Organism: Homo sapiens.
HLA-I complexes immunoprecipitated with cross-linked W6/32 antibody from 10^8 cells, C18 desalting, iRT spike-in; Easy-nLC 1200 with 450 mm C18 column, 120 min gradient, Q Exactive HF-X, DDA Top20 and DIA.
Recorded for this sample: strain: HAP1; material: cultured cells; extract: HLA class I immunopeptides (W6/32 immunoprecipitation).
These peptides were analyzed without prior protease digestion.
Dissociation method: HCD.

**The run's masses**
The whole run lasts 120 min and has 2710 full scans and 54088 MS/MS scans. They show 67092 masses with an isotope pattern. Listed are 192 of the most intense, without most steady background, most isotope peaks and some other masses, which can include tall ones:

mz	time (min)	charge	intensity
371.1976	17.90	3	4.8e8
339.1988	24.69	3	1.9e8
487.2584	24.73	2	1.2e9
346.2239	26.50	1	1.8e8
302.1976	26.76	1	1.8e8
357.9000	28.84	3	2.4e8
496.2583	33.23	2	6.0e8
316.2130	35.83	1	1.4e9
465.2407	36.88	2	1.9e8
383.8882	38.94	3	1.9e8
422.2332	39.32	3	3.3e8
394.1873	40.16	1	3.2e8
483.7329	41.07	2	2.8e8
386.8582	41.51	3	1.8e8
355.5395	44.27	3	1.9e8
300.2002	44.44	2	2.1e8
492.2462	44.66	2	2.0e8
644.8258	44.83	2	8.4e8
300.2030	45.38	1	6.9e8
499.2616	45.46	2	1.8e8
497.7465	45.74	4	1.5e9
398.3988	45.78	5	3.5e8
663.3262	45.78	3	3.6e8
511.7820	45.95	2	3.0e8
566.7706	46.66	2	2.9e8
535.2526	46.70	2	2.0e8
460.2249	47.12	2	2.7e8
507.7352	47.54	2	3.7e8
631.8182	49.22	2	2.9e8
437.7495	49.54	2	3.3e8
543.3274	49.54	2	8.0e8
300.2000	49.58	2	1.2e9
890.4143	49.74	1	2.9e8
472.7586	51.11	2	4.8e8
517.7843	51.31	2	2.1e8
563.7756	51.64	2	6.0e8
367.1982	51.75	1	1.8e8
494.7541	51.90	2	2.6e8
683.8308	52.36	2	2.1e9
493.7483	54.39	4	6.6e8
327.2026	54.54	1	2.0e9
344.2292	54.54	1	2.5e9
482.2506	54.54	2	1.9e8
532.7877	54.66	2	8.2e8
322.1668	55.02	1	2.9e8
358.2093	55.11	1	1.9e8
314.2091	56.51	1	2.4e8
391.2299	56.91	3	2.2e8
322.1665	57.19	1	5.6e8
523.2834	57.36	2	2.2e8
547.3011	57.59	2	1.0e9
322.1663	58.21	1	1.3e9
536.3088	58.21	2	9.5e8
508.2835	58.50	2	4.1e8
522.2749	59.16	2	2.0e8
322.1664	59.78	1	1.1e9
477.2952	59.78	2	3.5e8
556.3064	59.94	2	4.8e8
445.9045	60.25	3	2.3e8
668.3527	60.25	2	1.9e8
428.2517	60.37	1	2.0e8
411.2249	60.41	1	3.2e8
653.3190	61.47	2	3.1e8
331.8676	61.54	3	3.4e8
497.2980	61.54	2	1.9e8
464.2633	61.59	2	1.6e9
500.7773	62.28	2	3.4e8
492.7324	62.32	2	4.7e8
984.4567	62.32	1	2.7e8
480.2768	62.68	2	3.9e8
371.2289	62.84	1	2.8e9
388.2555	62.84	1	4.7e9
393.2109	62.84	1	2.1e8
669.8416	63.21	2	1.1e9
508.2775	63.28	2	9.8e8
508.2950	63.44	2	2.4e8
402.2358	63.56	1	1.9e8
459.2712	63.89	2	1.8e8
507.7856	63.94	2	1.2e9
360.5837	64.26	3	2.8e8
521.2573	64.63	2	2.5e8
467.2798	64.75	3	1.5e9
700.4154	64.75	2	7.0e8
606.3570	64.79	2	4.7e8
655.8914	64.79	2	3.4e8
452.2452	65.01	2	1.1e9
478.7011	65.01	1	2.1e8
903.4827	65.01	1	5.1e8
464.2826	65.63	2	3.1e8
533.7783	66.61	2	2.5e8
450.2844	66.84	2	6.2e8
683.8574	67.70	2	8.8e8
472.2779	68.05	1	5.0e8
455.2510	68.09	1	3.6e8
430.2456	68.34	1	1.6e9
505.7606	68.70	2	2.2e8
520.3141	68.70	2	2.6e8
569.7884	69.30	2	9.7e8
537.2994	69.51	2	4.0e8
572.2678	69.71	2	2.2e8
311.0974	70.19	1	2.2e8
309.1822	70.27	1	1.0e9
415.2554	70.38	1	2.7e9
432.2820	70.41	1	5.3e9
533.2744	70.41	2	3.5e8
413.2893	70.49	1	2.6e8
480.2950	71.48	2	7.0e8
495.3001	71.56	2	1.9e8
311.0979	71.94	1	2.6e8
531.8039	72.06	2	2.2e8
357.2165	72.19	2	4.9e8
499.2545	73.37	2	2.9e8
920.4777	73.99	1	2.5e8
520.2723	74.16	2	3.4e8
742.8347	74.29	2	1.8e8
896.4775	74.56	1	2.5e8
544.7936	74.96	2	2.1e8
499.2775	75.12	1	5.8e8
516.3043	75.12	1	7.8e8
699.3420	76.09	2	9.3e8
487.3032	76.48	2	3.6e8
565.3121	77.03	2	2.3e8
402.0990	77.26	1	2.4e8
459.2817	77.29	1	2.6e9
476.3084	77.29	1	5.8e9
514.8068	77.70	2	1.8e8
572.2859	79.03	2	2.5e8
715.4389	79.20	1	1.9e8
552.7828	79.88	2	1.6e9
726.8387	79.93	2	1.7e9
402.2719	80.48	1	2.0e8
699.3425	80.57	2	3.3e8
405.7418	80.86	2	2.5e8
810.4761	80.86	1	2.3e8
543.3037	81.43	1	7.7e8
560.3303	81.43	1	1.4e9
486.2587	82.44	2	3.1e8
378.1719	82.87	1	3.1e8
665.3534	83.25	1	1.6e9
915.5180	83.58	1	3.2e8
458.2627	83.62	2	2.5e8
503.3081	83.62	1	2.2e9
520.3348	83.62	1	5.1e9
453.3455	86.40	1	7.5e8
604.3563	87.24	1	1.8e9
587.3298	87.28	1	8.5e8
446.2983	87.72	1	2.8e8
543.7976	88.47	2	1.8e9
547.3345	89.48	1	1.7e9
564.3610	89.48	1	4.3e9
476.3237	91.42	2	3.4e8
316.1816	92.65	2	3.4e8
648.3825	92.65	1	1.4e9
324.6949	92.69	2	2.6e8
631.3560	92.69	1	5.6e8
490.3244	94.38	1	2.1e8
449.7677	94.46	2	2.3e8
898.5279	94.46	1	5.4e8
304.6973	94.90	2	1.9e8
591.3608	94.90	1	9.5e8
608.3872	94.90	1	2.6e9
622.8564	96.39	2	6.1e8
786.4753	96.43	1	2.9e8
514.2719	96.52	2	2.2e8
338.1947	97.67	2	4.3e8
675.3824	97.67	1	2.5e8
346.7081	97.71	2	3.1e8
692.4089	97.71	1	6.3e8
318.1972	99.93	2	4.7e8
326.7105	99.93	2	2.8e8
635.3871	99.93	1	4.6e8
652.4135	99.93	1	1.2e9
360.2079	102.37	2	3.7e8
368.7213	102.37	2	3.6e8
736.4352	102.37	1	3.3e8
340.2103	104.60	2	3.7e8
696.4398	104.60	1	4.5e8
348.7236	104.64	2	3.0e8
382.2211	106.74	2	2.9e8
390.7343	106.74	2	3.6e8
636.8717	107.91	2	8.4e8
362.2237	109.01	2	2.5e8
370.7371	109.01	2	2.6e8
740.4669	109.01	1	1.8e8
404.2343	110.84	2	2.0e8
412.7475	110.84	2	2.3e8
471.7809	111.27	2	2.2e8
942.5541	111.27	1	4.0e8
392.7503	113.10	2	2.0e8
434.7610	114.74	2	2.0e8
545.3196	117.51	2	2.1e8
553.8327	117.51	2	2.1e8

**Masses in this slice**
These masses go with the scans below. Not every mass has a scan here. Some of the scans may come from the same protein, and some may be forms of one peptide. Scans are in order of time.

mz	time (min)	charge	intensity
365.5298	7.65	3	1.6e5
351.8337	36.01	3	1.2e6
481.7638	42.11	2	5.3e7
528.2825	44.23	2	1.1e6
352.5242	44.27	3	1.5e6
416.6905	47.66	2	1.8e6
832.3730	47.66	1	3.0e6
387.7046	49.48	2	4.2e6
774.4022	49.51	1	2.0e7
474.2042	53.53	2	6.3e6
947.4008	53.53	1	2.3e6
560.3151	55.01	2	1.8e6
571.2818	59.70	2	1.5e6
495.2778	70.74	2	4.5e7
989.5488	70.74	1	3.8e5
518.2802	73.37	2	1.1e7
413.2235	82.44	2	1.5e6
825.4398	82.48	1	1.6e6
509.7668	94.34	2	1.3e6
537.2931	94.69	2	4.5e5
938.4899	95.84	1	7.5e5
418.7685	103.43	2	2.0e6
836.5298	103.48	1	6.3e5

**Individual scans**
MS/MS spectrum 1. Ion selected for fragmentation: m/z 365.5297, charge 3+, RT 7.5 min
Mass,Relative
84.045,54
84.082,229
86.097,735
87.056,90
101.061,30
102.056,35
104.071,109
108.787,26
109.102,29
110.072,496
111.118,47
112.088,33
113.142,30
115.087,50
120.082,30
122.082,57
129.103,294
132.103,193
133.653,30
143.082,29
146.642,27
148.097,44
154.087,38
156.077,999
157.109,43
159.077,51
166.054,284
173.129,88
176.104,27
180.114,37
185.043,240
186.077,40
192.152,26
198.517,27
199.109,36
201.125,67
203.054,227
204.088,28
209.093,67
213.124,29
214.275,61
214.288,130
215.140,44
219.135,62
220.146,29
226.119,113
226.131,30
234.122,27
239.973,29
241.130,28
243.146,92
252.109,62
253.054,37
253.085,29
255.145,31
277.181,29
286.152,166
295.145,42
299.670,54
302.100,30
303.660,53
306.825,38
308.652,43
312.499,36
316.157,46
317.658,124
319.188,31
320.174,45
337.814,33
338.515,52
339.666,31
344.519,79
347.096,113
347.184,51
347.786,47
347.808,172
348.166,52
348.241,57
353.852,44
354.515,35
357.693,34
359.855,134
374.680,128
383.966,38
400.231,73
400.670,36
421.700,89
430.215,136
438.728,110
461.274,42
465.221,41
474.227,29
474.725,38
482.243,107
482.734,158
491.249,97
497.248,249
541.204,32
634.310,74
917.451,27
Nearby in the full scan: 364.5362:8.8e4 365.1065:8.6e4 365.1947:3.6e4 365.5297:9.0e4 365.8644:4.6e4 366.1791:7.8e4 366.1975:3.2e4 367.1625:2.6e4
Peptide matches: {"REPNHNKSL": "99%"}
Source protein: Vasculin (GPBP1, Q86WP2)
Ion assignments: {"84.045": "immonium E-H2O", "84.082": "immonium K-NH3", "86.097": "immonium L/I", "87.056": "immonium N", "102.056": "immonium E", "110.072": "immonium H", "112.088": "immonium R-NH3", "132.103": "y1", "201.125": "y2-H2O", "219.135": "y2", "286.152": "b2", "299.670": "y5^2", "308.652": "b5-H2O^2", "317.658": "b5^2", "359.855": "parent-NH3^3", "374.680": "b6^2", "430.215": "b7-NH3^2", "438.728": "b7^2", "461.274": "y4", "482.243": "b8^2", "497.248": "b4", "634.310": "b5"}

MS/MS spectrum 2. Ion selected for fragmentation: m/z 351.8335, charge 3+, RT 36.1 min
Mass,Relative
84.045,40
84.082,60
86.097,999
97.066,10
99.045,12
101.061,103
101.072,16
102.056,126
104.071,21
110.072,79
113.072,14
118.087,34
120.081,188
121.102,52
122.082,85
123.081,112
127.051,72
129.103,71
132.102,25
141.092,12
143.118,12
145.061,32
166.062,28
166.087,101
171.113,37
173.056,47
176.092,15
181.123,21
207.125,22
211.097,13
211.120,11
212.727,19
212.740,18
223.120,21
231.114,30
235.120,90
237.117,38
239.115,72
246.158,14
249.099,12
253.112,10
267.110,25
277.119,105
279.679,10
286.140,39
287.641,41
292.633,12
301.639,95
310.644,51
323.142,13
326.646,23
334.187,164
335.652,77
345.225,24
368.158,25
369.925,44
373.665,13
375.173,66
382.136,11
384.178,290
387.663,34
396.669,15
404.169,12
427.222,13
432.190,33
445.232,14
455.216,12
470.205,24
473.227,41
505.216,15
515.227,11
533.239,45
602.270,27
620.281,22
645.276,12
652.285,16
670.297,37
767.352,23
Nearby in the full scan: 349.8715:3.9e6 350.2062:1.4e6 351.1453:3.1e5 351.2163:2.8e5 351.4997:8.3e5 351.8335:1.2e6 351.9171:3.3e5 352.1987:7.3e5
Peptide matches: no confident match

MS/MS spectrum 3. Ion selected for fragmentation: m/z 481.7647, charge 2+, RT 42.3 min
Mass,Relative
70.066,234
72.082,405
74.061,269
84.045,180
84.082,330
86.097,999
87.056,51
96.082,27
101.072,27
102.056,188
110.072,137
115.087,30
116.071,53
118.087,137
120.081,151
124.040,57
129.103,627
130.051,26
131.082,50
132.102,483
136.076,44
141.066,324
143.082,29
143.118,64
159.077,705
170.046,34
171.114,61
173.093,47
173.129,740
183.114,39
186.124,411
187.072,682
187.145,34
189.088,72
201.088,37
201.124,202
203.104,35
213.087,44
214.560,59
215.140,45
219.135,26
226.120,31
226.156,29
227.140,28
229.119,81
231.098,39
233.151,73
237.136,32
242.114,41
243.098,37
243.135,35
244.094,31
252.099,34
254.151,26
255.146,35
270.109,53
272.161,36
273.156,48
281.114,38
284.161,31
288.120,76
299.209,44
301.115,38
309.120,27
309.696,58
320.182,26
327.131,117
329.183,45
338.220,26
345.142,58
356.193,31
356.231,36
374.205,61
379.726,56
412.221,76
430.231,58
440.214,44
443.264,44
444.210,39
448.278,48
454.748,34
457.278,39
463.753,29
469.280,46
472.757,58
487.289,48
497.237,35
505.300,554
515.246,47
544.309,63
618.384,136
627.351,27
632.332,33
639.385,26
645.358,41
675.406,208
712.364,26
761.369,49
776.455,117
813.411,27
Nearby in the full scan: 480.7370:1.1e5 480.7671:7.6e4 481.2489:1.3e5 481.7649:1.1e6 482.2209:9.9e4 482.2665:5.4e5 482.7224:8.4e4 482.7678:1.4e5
Peptide matches: {"GETGLGKSTL": "50%", "GETGIGKSTL": "50%"}
The I/L forms fit the peaks equally well.
Source protein: Septin-6 (SEPTIN6, Q14141) (or a close relative)
Ion assignments (top candidate): {"74.061": "immonium T", "84.045": "immonium E-H2O", "84.082": "immonium K-NH3", "86.097": "immonium L/I", "102.056": "immonium E", "132.102": "y1", "143.118": "internal-GL-CO", "159.077": "a2", "171.114": "internal-GL", "186.124": "internal-GK", "187.072": "b2", "189.088": "internal-ST", "203.104": "internal-ET-CO", "213.087": "internal-ET-H2O", "215.140": "y2-H2O", "231.098": "internal-ET", "233.151": "y2", "254.151": "internal-TGL-H2O", "255.146": "internal-GKS-H2O", "270.109": "b3-H2O", "272.161": "internal-TGL", "273.156": "internal-GKS", "288.120": "b3", "299.209": "internal-LGK", "309.696": "y6^2", "320.182": "y3", "327.131": "b4-H2O", "329.183": "internal-TGLG", "345.142": "b4", "356.231": "internal-GLGK", "374.205": "internal-GKST", "379.726": "y8-H2O^2", "440.214": "b5-H2O", "448.278": "y4", "472.757": "parent-H2O^2", "487.289": "y5-H2O", "497.237": "b6-H2O", "505.300": "y5", "515.246": "b6", "618.384": "y6", "675.406": "y7", "712.364": "b8-H2O", "776.455": "y8", "813.411": "b9-H2O"}

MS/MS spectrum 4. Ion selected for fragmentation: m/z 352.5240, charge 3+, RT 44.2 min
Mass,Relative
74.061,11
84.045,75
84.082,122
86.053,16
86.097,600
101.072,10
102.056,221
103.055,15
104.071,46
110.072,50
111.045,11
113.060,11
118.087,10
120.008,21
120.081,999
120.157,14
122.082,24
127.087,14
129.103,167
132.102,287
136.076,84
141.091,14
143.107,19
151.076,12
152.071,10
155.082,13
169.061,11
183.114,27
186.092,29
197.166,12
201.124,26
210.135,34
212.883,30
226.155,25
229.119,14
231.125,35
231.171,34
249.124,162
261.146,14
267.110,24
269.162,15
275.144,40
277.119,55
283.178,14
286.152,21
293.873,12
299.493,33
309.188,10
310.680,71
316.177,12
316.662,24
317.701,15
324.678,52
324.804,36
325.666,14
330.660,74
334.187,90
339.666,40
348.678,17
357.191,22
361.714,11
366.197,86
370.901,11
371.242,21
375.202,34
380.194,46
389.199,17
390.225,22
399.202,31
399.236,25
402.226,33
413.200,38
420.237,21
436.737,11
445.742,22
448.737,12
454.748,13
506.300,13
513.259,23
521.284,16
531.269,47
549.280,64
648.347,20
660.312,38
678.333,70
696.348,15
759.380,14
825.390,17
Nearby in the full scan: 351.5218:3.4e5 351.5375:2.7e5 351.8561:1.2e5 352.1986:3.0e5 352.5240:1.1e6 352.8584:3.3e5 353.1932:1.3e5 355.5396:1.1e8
Peptide matches: {"FEGPKHEVL": "98%"}
Source protein: Probable ATP-dependent RNA helicase DHX40 (DHX40, Q8IX18)
Ion assignments: {"84.045": "immonium E-H2O", "84.082": "immonium K-NH3", "86.097": "immonium L/I", "102.056": "immonium E", "110.072": "immonium H", "120.081": "immonium F", "127.087": "internal-GP-CO", "132.102": "y1", "155.082": "internal-GP", "201.124": "internal-EV-CO", "226.155": "internal-PK", "229.119": "internal-EV", "231.171": "y2", "249.124": "a2", "267.110": "internal-HE", "277.119": "b2", "283.178": "internal-GPK", "348.678": "b6^2", "361.714": "y6^2", "390.225": "y7^2", "413.200": "b7^2", "420.237": "internal-GPKH", "445.742": "y8-H2O^2", "454.748": "y8^2", "678.333": "b6-H2O", "696.348": "b6", "825.390": "b7"}

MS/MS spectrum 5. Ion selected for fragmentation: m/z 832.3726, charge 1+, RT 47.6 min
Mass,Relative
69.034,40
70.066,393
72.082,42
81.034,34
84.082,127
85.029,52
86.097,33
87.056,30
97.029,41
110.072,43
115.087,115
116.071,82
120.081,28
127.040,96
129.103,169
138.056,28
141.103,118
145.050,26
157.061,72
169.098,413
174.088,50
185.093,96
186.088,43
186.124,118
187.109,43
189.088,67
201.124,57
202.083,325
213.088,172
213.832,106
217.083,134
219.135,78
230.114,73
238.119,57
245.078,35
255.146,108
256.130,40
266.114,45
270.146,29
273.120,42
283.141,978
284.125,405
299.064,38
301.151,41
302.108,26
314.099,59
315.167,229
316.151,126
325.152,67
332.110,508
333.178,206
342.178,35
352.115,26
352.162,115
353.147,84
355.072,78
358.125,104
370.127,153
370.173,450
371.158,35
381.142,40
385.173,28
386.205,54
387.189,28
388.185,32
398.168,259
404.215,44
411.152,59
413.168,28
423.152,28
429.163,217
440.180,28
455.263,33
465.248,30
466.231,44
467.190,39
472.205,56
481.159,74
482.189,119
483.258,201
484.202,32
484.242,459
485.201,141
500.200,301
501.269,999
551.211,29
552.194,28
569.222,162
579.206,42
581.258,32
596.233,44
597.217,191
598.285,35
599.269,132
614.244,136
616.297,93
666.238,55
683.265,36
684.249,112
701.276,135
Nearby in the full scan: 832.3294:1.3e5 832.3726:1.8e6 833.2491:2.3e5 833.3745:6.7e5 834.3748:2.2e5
Peptide matches: {"SEDPANSL": "99%"}
Source protein: Integral membrane protein 2A (ITM2A, O43736)
Ion assignments: {"70.066": "immonium P", "86.097": "immonium L/I", "87.056": "immonium N", "189.088": "a2", "201.124": "y2-H2O", "217.083": "b2", "219.135": "y2", "273.120": "internal-ANS", "283.141": "internal-PAN", "284.125": "internal-DPA", "315.167": "y3-H2O", "332.110": "b3", "333.178": "y3", "370.173": "internal-PANS", "386.205": "y4-H2O", "387.189": "y4-NH3", "398.168": "internal-DPAN", "404.215": "y4", "411.152": "b4-H2O", "413.168": "internal-EDPA", "429.163": "b4", "472.205": "a5", "482.189": "b5-H2O", "483.258": "y5-H2O", "484.242": "y5-NH3", "500.200": "b5", "501.269": "y5", "596.233": "b6-H2O", "597.217": "b6-NH3", "598.285": "y6-H2O", "599.269": "y6-NH3", "614.244": "b6", "616.297": "y6", "683.265": "b7-H2O", "684.249": "b7-NH3", "701.276": "b7"}

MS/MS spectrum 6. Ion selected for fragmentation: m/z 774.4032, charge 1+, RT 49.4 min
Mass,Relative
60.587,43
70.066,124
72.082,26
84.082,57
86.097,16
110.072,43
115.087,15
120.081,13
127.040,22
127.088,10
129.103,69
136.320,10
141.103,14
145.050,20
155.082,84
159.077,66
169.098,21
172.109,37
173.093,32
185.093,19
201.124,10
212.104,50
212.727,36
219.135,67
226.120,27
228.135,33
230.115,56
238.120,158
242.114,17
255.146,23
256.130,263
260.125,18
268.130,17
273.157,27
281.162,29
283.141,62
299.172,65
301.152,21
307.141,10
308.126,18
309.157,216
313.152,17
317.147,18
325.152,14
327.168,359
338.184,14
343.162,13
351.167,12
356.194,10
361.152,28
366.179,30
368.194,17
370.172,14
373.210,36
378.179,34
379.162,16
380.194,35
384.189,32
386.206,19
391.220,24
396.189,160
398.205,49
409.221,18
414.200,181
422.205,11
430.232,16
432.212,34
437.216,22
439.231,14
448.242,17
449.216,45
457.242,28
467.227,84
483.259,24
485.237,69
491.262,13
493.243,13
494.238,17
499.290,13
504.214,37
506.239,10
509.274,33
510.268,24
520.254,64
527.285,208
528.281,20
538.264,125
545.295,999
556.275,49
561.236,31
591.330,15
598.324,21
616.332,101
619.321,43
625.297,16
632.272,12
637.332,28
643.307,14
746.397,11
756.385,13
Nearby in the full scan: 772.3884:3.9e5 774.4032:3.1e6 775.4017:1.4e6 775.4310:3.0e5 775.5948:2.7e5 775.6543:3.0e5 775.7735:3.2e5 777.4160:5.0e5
Peptide matches: {"SAAPGTASL": "99%"}
Source protein: Calcium/calmodulin-dependent protein kinase type IV (CAMK4, Q16566)
Ion assignments: {"70.066": "immonium P", "86.097": "immonium L/I", "127.088": "internal-PG-CO", "141.103": "internal-AP-CO", "155.082": "internal-PG", "159.077": "b2", "169.098": "internal-AP", "173.093": "internal-TA", "201.124": "y2-H2O", "219.135": "y2", "226.120": "internal-APG", "230.115": "b3", "238.120": "internal-PGT-H2O", "242.114": "internal-TAS-H2O", "256.130": "internal-PGT", "260.125": "internal-TAS", "299.172": "a4", "309.157": "b4-H2O", "317.147": "internal-GTAS", "327.168": "b4", "356.194": "a5", "366.179": "b5-H2O", "373.210": "y4-H2O", "384.189": "b5", "391.220": "y4", "414.200": "internal-PGTAS", "430.232": "y5-H2O", "448.242": "y5", "457.242": "a6", "467.227": "b6-H2O", "485.237": "b6", "527.285": "y6-H2O", "528.281": "a7", "538.264": "b7-H2O", "545.295": "y6", "556.275": "b7", "598.324": "y7-H2O", "616.332": "y7", "625.297": "b8-H2O", "643.307": "b8", "756.385": "parent-H2O"}

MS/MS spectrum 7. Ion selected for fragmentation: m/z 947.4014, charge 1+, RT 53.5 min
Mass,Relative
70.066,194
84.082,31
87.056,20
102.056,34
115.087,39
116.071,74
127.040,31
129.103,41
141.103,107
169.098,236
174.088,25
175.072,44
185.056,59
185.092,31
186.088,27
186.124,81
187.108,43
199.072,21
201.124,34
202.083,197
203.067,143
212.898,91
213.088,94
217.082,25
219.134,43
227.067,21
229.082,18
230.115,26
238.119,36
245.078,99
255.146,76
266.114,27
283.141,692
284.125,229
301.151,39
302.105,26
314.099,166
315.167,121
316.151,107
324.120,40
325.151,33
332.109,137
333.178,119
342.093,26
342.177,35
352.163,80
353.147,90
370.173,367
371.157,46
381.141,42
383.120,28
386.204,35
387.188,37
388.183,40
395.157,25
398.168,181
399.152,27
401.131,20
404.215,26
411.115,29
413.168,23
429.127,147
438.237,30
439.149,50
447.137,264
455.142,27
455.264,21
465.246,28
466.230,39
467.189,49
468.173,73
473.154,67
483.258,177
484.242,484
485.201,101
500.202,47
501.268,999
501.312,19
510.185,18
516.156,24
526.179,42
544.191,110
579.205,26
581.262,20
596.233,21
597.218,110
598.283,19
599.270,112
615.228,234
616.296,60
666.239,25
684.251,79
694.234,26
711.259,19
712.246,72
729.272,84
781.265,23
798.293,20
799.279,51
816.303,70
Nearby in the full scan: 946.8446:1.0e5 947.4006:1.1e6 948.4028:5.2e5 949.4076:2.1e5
Compared with scan 5, this peptide measures about 115.03 Da heavier. Recurring here: scan 5's y2, y3, y4, y5 and y6. Shifted by that mass: scan 5's b2 to 332.109 (b3 here), b3 to 447.137 (b4 here), b4 to 544.191 (b5 here), b5 to 615.228 (b6 here), b6 to 729.272 (b7 here).
Peptide matches: {"DSEDPANSL": "99%"}
Source protein: Integral membrane protein 2A (ITM2A, O43736)
Ion assignments: {"70.066": "immonium P", "87.056": "immonium N", "102.056": "immonium E", "141.103": "internal-PA-CO", "169.098": "internal-PA", "174.088": "internal-NS-CO", "175.072": "a2", "185.092": "internal-DP-CO", "186.088": "internal-AN", "199.072": "internal-SE-H2O", "201.124": "y2-H2O", "202.083": "internal-NS", "203.067": "b2", "213.088": "internal-DP", "217.082": "internal-SE", "219.134": "y2", "227.067": "internal-ED-H2O", "245.078": "internal-ED", "283.141": "internal-PAN", "284.125": "internal-DPA", "315.167": "y3-H2O", "332.109": "b3", "333.178": "y3", "370.173": "internal-PANS", "386.204": "y4-H2O", "387.188": "y4-NH3", "398.168": "internal-DPAN", "404.215": "y4", "413.168": "internal-EDPA", "429.127": "b4-H2O", "447.137": "b4", "483.258": "y5-H2O", "484.242": "y5-NH3", "501.268": "y5", "526.179": "b5-H2O", "544.191": "b5", "597.218": "b6-H2O", "598.283": "y6-H2O", "599.270": "y6-NH3", "615.228": "b6", "616.296": "y6", "711.259": "b7-H2O", "712.246": "b7-NH3", "729.272": "b7", "798.293": "b8-H2O", "799.279": "b8-NH3", "816.303": "b8"}

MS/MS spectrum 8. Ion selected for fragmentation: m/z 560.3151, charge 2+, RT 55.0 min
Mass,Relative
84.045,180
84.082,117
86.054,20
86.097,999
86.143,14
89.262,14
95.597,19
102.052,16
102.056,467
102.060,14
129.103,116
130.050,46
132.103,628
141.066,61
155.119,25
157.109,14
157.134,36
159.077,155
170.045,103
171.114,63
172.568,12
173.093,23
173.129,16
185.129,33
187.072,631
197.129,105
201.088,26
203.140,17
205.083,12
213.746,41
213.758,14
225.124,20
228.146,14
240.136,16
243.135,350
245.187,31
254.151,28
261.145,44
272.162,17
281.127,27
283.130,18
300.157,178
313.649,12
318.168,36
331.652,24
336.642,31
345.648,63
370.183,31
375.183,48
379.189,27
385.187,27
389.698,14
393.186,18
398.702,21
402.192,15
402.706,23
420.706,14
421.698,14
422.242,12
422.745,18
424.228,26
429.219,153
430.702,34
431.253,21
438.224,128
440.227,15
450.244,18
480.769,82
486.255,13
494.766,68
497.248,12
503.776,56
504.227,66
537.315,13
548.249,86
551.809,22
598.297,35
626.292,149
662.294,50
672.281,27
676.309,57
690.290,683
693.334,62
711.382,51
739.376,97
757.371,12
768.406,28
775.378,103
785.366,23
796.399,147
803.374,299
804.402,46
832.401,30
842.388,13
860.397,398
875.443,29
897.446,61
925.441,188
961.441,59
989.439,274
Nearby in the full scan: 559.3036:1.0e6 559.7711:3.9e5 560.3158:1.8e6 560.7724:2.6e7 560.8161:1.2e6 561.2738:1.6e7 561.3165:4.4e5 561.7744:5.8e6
Peptide matches: {"REFDQKALL": "85%", "something else": "15%"}
Source protein: Guanine nucleotide-binding protein subunit alpha-12 (GNA12, Q03113)
Ion assignments: {"84.045": "immonium E-H2O", "84.082": "immonium K-NH3", "86.097": "immonium L/I", "102.056": "immonium E", "132.103": "y1", "245.187": "y2", "402.706": "b6^2", "429.219": "b7-H2O^2", "438.224": "b7^2", "486.255": "b8-NH3^2", "494.766": "b8^2", "548.249": "b4", "676.309": "b5", "804.402": "b6", "875.443": "b7"}

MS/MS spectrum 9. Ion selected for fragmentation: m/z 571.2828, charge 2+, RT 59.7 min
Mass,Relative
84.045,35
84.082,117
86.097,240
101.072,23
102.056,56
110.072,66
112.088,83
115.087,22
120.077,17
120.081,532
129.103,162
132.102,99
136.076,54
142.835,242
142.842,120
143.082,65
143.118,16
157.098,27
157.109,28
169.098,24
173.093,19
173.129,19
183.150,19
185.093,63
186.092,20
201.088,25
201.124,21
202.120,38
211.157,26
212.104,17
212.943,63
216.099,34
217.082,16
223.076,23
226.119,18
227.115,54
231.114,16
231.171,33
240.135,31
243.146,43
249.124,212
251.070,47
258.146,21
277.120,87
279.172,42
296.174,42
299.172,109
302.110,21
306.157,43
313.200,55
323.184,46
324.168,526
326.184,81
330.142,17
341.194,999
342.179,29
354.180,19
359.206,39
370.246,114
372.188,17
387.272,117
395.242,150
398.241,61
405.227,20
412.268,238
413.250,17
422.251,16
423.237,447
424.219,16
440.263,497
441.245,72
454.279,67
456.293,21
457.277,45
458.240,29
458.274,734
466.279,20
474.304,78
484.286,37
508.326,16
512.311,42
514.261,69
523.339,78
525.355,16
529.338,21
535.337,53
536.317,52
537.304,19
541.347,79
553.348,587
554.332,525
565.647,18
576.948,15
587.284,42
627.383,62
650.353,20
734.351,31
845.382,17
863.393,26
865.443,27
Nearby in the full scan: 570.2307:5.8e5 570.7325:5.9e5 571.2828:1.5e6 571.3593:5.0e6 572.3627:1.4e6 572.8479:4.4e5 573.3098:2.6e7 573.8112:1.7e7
Peptide matches: {"FESQNKEFL": "90%"}
Source protein: DNA excision repair protein ERCC-6-like (ERCC6L, Q2NKX8)
Ion assignments: {"84.045": "immonium E-H2O", "84.082": "immonium K-NH3", "86.097": "immonium L/I", "101.072": "immonium Q", "102.056": "immonium E", "120.081": "immonium F", "132.102": "y1", "249.124": "a2", "277.120": "b2", "279.172": "y2", "424.219": "y7-H2O^2", "650.353": "y5", "734.351": "b6", "845.382": "b7-H2O", "863.393": "b7", "865.443": "y7"}

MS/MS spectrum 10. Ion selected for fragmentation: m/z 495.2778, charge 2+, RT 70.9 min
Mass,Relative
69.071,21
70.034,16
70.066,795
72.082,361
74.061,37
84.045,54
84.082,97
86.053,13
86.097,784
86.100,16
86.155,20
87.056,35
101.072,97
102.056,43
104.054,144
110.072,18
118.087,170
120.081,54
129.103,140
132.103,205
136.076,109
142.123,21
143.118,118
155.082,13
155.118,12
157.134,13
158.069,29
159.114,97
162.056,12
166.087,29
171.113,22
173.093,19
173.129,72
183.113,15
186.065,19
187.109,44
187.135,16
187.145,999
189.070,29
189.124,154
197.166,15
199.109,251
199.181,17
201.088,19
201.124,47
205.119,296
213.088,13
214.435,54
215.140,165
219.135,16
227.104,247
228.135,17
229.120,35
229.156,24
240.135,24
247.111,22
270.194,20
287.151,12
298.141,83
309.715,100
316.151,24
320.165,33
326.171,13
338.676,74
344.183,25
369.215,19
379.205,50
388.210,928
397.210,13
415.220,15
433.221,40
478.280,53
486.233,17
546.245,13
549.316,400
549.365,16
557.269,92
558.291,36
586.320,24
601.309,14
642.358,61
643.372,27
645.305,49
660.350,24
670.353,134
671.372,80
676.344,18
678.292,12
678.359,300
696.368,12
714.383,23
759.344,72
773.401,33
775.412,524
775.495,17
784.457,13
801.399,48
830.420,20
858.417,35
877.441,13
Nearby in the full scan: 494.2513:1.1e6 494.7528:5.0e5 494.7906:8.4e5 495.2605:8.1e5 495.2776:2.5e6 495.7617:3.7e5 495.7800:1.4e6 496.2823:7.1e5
Peptide matches: {"TIPEAFRGV": "99%"}
Source protein: Chloride intracellular channel protein 1 (CLIC1, O00299)
Ion assignments: {"70.066": "immonium P", "72.082": "immonium V", "74.061": "a1", "84.045": "immonium E-H2O", "86.097": "immonium L/I", "102.056": "immonium E", "118.087": "y1", "120.081": "immonium F", "173.093": "internal-EA-CO", "187.145": "a2", "199.109": "internal-PE-CO", "201.088": "internal-EA", "215.140": "b2", "227.104": "internal-PE", "298.141": "internal-PEA", "379.205": "y7-H2O^2", "388.210": "y7^2", "478.280": "y4", "549.316": "y5", "601.309": "internal-PEAFR", "660.350": "y6-H2O", "678.359": "y6", "775.412": "y7"}

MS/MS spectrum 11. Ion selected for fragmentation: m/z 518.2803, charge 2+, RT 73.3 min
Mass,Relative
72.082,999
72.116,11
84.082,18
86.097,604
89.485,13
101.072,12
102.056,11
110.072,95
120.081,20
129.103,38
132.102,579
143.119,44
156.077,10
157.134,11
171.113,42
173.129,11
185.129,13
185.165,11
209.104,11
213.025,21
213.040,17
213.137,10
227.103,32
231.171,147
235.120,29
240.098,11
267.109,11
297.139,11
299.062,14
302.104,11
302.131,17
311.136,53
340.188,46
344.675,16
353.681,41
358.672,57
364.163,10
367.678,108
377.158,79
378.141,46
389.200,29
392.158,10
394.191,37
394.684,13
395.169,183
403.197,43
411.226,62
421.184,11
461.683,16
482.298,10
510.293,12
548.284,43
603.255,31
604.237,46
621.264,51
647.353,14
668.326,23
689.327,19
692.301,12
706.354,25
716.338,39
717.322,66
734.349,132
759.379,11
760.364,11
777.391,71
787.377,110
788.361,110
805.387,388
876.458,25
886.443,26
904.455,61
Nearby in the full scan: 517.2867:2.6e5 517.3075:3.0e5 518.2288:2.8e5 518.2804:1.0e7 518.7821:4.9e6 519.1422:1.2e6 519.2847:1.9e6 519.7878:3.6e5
Peptide matches: {"QEHPELAVL": "98%"}
Source protein: Bifunctional arginine demethylase and lysyl-hydroxylase JMJD6 (JMJD6, Q6NYC1)
Ion assignments: {"72.082": "immonium V", "86.097": "immonium L/I", "101.072": "a1", "102.056": "immonium E", "110.072": "immonium H", "132.102": "y1", "143.119": "internal-AV-CO", "157.134": "internal-LA-CO", "171.113": "internal-AV", "185.129": "internal-LA", "227.103": "internal-PE", "231.171": "y2", "235.120": "internal-HP", "240.098": "b2-H2O", "267.109": "internal-EH", "302.131": "b5-H2O^2", "311.136": "b5^2", "340.188": "internal-PEL", "358.672": "b6-H2O^2", "364.163": "internal-EHP", "367.678": "b6^2", "377.158": "b3-H2O", "378.141": "b3-NH3", "394.191": "b7-H2O^2", "394.684": "b7-NH3^2", "395.169": "b3", "403.197": "b7^2", "411.226": "internal-PELA", "510.293": "internal-PELAV", "603.255": "b5-H2O", "604.237": "b5-NH3", "621.264": "b5", "706.354": "a6", "716.338": "b6-H2O", "717.322": "b6-NH3", "734.349": "b6", "777.391": "a7", "787.377": "b7-H2O", "788.361": "b7-NH3", "805.387": "b7", "876.458": "a8", "886.443": "b8-H2O", "904.455": "b8"}

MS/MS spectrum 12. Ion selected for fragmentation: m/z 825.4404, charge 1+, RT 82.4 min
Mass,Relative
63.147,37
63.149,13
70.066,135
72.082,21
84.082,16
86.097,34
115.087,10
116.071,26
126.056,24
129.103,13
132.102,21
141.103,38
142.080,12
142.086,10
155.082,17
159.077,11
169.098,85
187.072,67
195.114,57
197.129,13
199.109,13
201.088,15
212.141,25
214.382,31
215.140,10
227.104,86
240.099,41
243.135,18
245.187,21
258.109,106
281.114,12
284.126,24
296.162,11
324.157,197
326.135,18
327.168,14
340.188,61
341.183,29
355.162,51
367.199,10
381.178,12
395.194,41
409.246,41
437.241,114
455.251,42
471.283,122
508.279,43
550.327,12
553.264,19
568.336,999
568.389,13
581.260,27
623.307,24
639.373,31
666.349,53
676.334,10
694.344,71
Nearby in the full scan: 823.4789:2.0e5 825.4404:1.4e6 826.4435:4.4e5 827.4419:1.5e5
Peptide matches: {"GEAPPELL": "98%"}
Source protein: Tapasin (TAPBP, O15533)
Ion assignments: {"70.066": "immonium P", "86.097": "immonium L/I", "132.102": "y1", "141.103": "internal-AP-CO", "159.077": "a2", "169.098": "internal-AP", "187.072": "b2", "195.114": "internal-PP", "199.109": "internal-PE-CO", "201.088": "internal-EA", "215.140": "internal-EL-CO", "227.104": "internal-PE", "243.135": "internal-EL", "245.187": "y2", "258.109": "b3", "324.157": "internal-PPE", "327.168": "a4", "340.188": "internal-PEL", "355.162": "b4", "395.194": "internal-EAPP", "437.241": "internal-PPEL", "471.283": "y4", "550.327": "y5-H2O", "553.264": "a6", "568.336": "y5", "581.260": "b6", "639.373": "y6", "666.349": "a7", "676.334": "b7-H2O", "694.344": "b7"}

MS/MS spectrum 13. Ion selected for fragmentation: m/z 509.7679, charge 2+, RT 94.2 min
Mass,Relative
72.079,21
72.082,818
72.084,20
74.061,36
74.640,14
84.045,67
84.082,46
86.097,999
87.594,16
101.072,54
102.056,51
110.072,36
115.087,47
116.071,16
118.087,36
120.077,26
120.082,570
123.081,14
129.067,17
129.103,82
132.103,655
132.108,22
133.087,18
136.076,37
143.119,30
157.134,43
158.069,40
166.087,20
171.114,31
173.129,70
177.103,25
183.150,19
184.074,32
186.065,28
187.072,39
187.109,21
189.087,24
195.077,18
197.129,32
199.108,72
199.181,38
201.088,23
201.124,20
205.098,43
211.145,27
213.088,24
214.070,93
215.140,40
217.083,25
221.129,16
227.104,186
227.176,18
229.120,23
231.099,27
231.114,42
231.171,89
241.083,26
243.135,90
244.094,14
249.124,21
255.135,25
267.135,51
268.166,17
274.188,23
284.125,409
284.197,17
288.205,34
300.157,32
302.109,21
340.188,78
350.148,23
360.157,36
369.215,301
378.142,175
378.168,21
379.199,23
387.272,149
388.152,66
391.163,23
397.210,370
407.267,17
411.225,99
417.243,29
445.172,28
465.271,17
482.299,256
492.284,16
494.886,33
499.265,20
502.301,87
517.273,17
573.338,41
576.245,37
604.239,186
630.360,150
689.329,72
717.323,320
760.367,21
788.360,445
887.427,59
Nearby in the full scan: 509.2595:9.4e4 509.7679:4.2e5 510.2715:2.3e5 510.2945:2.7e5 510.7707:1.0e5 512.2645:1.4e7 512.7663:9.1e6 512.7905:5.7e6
Relative to scan 11, the neutral mass is about 17.02 Da lighter. Shared peaks include scan 11's y1 and y2. Shifted by that mass: that scan's b3 to 378.142, b5 to 604.239, b6 to 717.323, b7 to 788.360, b8 to 887.427.
Peptide matches: {"[Gln->pyro-Glu]-QEHPELAVL": "95%"}
Source protein: Bifunctional arginine demethylase and lysyl-hydroxylase JMJD6 (JMJD6, Q6NYC1)
Ion assignments: {"72.082": "immonium V", "84.045": "a1", "86.097": "immonium L/I", "101.072": "immonium Q", "102.056": "immonium E", "110.072": "immonium H", "132.103": "y1", "143.119": "internal-AV-CO", "171.114": "internal-AV", "199.108": "internal-PE-CO", "213.088": "a2", "215.140": "internal-EL-CO", "227.104": "internal-PE", "231.171": "y2", "241.083": "b2", "243.135": "internal-EL", "284.197": "y3-H2O", "340.188": "internal-PEL", "350.148": "a3", "378.142": "b3", "411.225": "internal-PELA", "576.245": "a5", "604.239": "b5", "689.329": "a6", "717.323": "b6", "760.367": "a7", "788.360": "b7", "887.427": "b8"}

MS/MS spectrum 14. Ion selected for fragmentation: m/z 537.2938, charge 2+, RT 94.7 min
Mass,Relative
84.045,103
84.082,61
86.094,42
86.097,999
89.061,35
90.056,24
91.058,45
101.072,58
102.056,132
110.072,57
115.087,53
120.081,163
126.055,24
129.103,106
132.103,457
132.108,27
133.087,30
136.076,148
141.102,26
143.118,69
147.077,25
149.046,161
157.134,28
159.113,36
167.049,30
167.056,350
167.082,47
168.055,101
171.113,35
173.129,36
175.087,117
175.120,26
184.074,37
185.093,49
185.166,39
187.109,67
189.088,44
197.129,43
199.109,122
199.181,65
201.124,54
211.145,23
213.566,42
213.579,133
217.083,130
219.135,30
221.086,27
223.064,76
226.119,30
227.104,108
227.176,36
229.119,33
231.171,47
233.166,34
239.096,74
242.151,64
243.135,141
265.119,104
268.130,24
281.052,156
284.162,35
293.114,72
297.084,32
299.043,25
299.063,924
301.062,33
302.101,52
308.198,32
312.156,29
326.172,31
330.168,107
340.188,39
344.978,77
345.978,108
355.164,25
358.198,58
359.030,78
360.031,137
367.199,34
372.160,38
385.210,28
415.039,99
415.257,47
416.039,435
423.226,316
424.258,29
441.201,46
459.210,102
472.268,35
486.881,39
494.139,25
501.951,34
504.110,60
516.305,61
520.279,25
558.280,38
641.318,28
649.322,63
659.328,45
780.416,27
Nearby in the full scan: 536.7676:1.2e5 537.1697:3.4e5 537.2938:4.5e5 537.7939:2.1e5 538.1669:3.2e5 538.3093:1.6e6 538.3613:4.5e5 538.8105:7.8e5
Peptide matches: {"SEIEVTPSVL": "99%"}
Source protein: Partitioning defective 3 homolog (PARD3, Q8TEW0)
Ion assignments: {"84.045": "immonium E-H2O", "86.097": "immonium L/I", "102.056": "immonium E", "132.103": "y1", "189.088": "a2", "217.083": "b2", "231.171": "y2", "284.162": "internal-PSV", "312.156": "b3-H2O", "330.168": "b3", "385.210": "internal-VTPS", "415.257": "y4", "441.201": "b4-H2O", "459.210": "b4", "516.305": "y5", "558.280": "b5", "641.318": "b6-H2O", "659.328": "b6"}

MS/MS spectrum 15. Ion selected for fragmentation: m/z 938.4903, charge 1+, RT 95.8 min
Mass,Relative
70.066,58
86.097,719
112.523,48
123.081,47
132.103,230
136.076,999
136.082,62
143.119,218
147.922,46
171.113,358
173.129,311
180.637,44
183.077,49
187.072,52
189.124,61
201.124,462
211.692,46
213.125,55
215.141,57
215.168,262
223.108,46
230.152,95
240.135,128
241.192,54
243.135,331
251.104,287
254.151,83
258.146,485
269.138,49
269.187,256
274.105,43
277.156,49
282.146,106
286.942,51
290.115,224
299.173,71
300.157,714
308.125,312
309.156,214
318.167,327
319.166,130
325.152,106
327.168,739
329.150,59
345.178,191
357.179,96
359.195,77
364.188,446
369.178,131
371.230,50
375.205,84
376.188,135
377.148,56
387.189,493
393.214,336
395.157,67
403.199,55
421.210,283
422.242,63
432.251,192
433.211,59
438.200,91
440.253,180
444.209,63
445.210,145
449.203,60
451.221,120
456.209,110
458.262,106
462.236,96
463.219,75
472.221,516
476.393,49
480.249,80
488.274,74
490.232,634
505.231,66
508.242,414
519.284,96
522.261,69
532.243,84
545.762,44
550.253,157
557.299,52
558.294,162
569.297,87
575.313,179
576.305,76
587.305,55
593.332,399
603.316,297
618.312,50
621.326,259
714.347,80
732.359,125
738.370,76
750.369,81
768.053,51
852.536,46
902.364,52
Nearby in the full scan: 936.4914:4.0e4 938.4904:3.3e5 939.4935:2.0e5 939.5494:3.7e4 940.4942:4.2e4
Peptide matches: {"SLYSGIEGL": "99%"}
Source protein: Partitioning defective 3 homolog (PARD3, Q8TEW0)
Ion assignments: {"86.097": "immonium L/I", "132.103": "y1", "136.076": "immonium Y", "171.113": "y2-H2O", "173.129": "a2", "189.124": "y2", "201.124": "b2", "240.135": "internal-SGI-H2O", "258.146": "internal-SGI", "290.115": "internal-YSG-H2O", "300.157": "y3-H2O", "308.125": "internal-YSG", "318.167": "y3", "357.179": "internal-GIEG", "364.188": "b3", "387.189": "internal-SGIE", "421.210": "internal-LYSG", "433.211": "b4-H2O", "451.221": "b4", "480.249": "a5", "488.274": "y5", "490.232": "b5-H2O", "508.242": "b5", "557.299": "y6-H2O", "593.332": "a6", "603.316": "b6-H2O", "621.326": "b6", "732.359": "b7-H2O", "738.370": "y7", "750.369": "b7"}

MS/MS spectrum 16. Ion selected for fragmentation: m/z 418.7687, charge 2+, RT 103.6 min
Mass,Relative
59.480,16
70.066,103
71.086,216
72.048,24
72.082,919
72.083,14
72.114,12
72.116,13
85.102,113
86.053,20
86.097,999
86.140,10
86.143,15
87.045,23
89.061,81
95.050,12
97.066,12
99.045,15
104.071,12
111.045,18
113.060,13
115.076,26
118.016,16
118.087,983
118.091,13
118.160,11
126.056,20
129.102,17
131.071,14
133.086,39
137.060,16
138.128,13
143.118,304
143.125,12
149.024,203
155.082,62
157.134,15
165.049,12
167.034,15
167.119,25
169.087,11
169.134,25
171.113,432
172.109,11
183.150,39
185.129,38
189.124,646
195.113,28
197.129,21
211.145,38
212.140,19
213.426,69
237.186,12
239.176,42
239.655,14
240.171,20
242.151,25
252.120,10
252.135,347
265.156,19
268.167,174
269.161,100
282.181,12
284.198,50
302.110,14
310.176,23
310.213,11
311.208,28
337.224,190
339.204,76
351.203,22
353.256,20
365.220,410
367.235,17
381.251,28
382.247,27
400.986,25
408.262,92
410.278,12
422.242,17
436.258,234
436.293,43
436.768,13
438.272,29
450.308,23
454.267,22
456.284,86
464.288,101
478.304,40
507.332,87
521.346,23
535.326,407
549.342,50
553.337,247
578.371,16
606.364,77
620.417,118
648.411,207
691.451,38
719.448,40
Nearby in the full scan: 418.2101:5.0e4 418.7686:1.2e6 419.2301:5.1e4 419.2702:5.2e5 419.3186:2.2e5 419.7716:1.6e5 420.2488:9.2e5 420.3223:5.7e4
Peptide matches: {"VALPPGLAV": "99%"}
Source protein: MMS19 nucleotide excision repair protein homolog (MMS19, Q96T76)
Ion assignments: {"70.066": "immonium P", "72.082": "immonium V", "86.097": "immonium L/I", "118.087": "y1", "143.118": "a2", "155.082": "internal-PG", "157.134": "internal-AL-CO", "167.119": "internal-PP-CO", "171.113": "b2", "183.150": "internal-LP-CO", "185.129": "internal-AL", "189.124": "y2", "195.113": "internal-PP", "211.145": "internal-LP", "242.151": "internal-GLA", "252.135": "internal-PPG", "268.167": "internal-PGL", "282.181": "internal-ALP", "284.198": "b3", "339.204": "internal-PGLA", "353.256": "a4", "365.220": "internal-LPPG", "381.251": "b4", "436.258": "internal-PPGLA", "450.308": "a5", "456.284": "y5", "478.304": "b5", "507.332": "a6", "535.326": "b6", "553.337": "y6", "620.417": "a7", "648.411": "b7", "691.451": "a8", "719.448": "b8"}

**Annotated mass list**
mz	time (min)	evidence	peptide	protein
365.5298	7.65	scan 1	REPNHNKSL	GPBP1
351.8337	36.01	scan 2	unassigned	-
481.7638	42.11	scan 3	GETGLGKSTL (I or L uncertain)	SEPTIN6 (or a close relative)
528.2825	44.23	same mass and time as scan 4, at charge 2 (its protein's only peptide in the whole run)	FEGPKHEVL	DHX40 (rests on one peptide)
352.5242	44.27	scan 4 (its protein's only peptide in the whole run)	FEGPKHEVL	DHX40 (rests on one peptide)
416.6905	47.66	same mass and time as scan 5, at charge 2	SEDPANSL	ITM2A
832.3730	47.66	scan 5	SEDPANSL	ITM2A
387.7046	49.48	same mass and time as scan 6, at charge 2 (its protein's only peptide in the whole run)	SAAPGTASL	CAMK4 (rests on one peptide)
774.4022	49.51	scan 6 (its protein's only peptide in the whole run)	SAAPGTASL	CAMK4 (rests on one peptide)
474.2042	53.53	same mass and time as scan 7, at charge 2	DSEDPANSL	ITM2A
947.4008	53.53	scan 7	DSEDPANSL	ITM2A
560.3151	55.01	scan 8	REFDQKALL	GNA12
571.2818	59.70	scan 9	FESQNKEFL	ERCC6L
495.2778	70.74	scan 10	TIPEAFRGV	CLIC1
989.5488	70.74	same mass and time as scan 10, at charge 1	TIPEAFRGV	CLIC1
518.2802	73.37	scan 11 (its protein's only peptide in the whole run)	QEHPELAVL	JMJD6 (rests on one peptide)
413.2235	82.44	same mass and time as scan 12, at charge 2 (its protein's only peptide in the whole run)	GEAPPELL	TAPBP (rests on one peptide)
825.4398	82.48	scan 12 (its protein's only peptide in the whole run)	GEAPPELL	TAPBP (rests on one peptide)
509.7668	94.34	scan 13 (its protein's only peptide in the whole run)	[Gln->pyro-Glu]-QEHPELAVL	JMJD6 (rests on one peptide)
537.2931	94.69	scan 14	SEIEVTPSVL	PARD3
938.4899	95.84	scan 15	SLYSGIEGL	PARD3
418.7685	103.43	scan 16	VALPPGLAV	MMS19
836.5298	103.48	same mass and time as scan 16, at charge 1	VALPPGLAV	MMS19

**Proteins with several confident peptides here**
- Scans 5 and 7: 2 peptides of Integral membrane protein 2A (ITM2A, O43736). These scans cover residues 93-101 of its 263 residues.
- Scans 14 and 15: 2 peptides of Partitioning defective 3 homolog (PARD3, Q8TEW0). These scans cover residues 123-132 and 717-725 of its 1356 residues.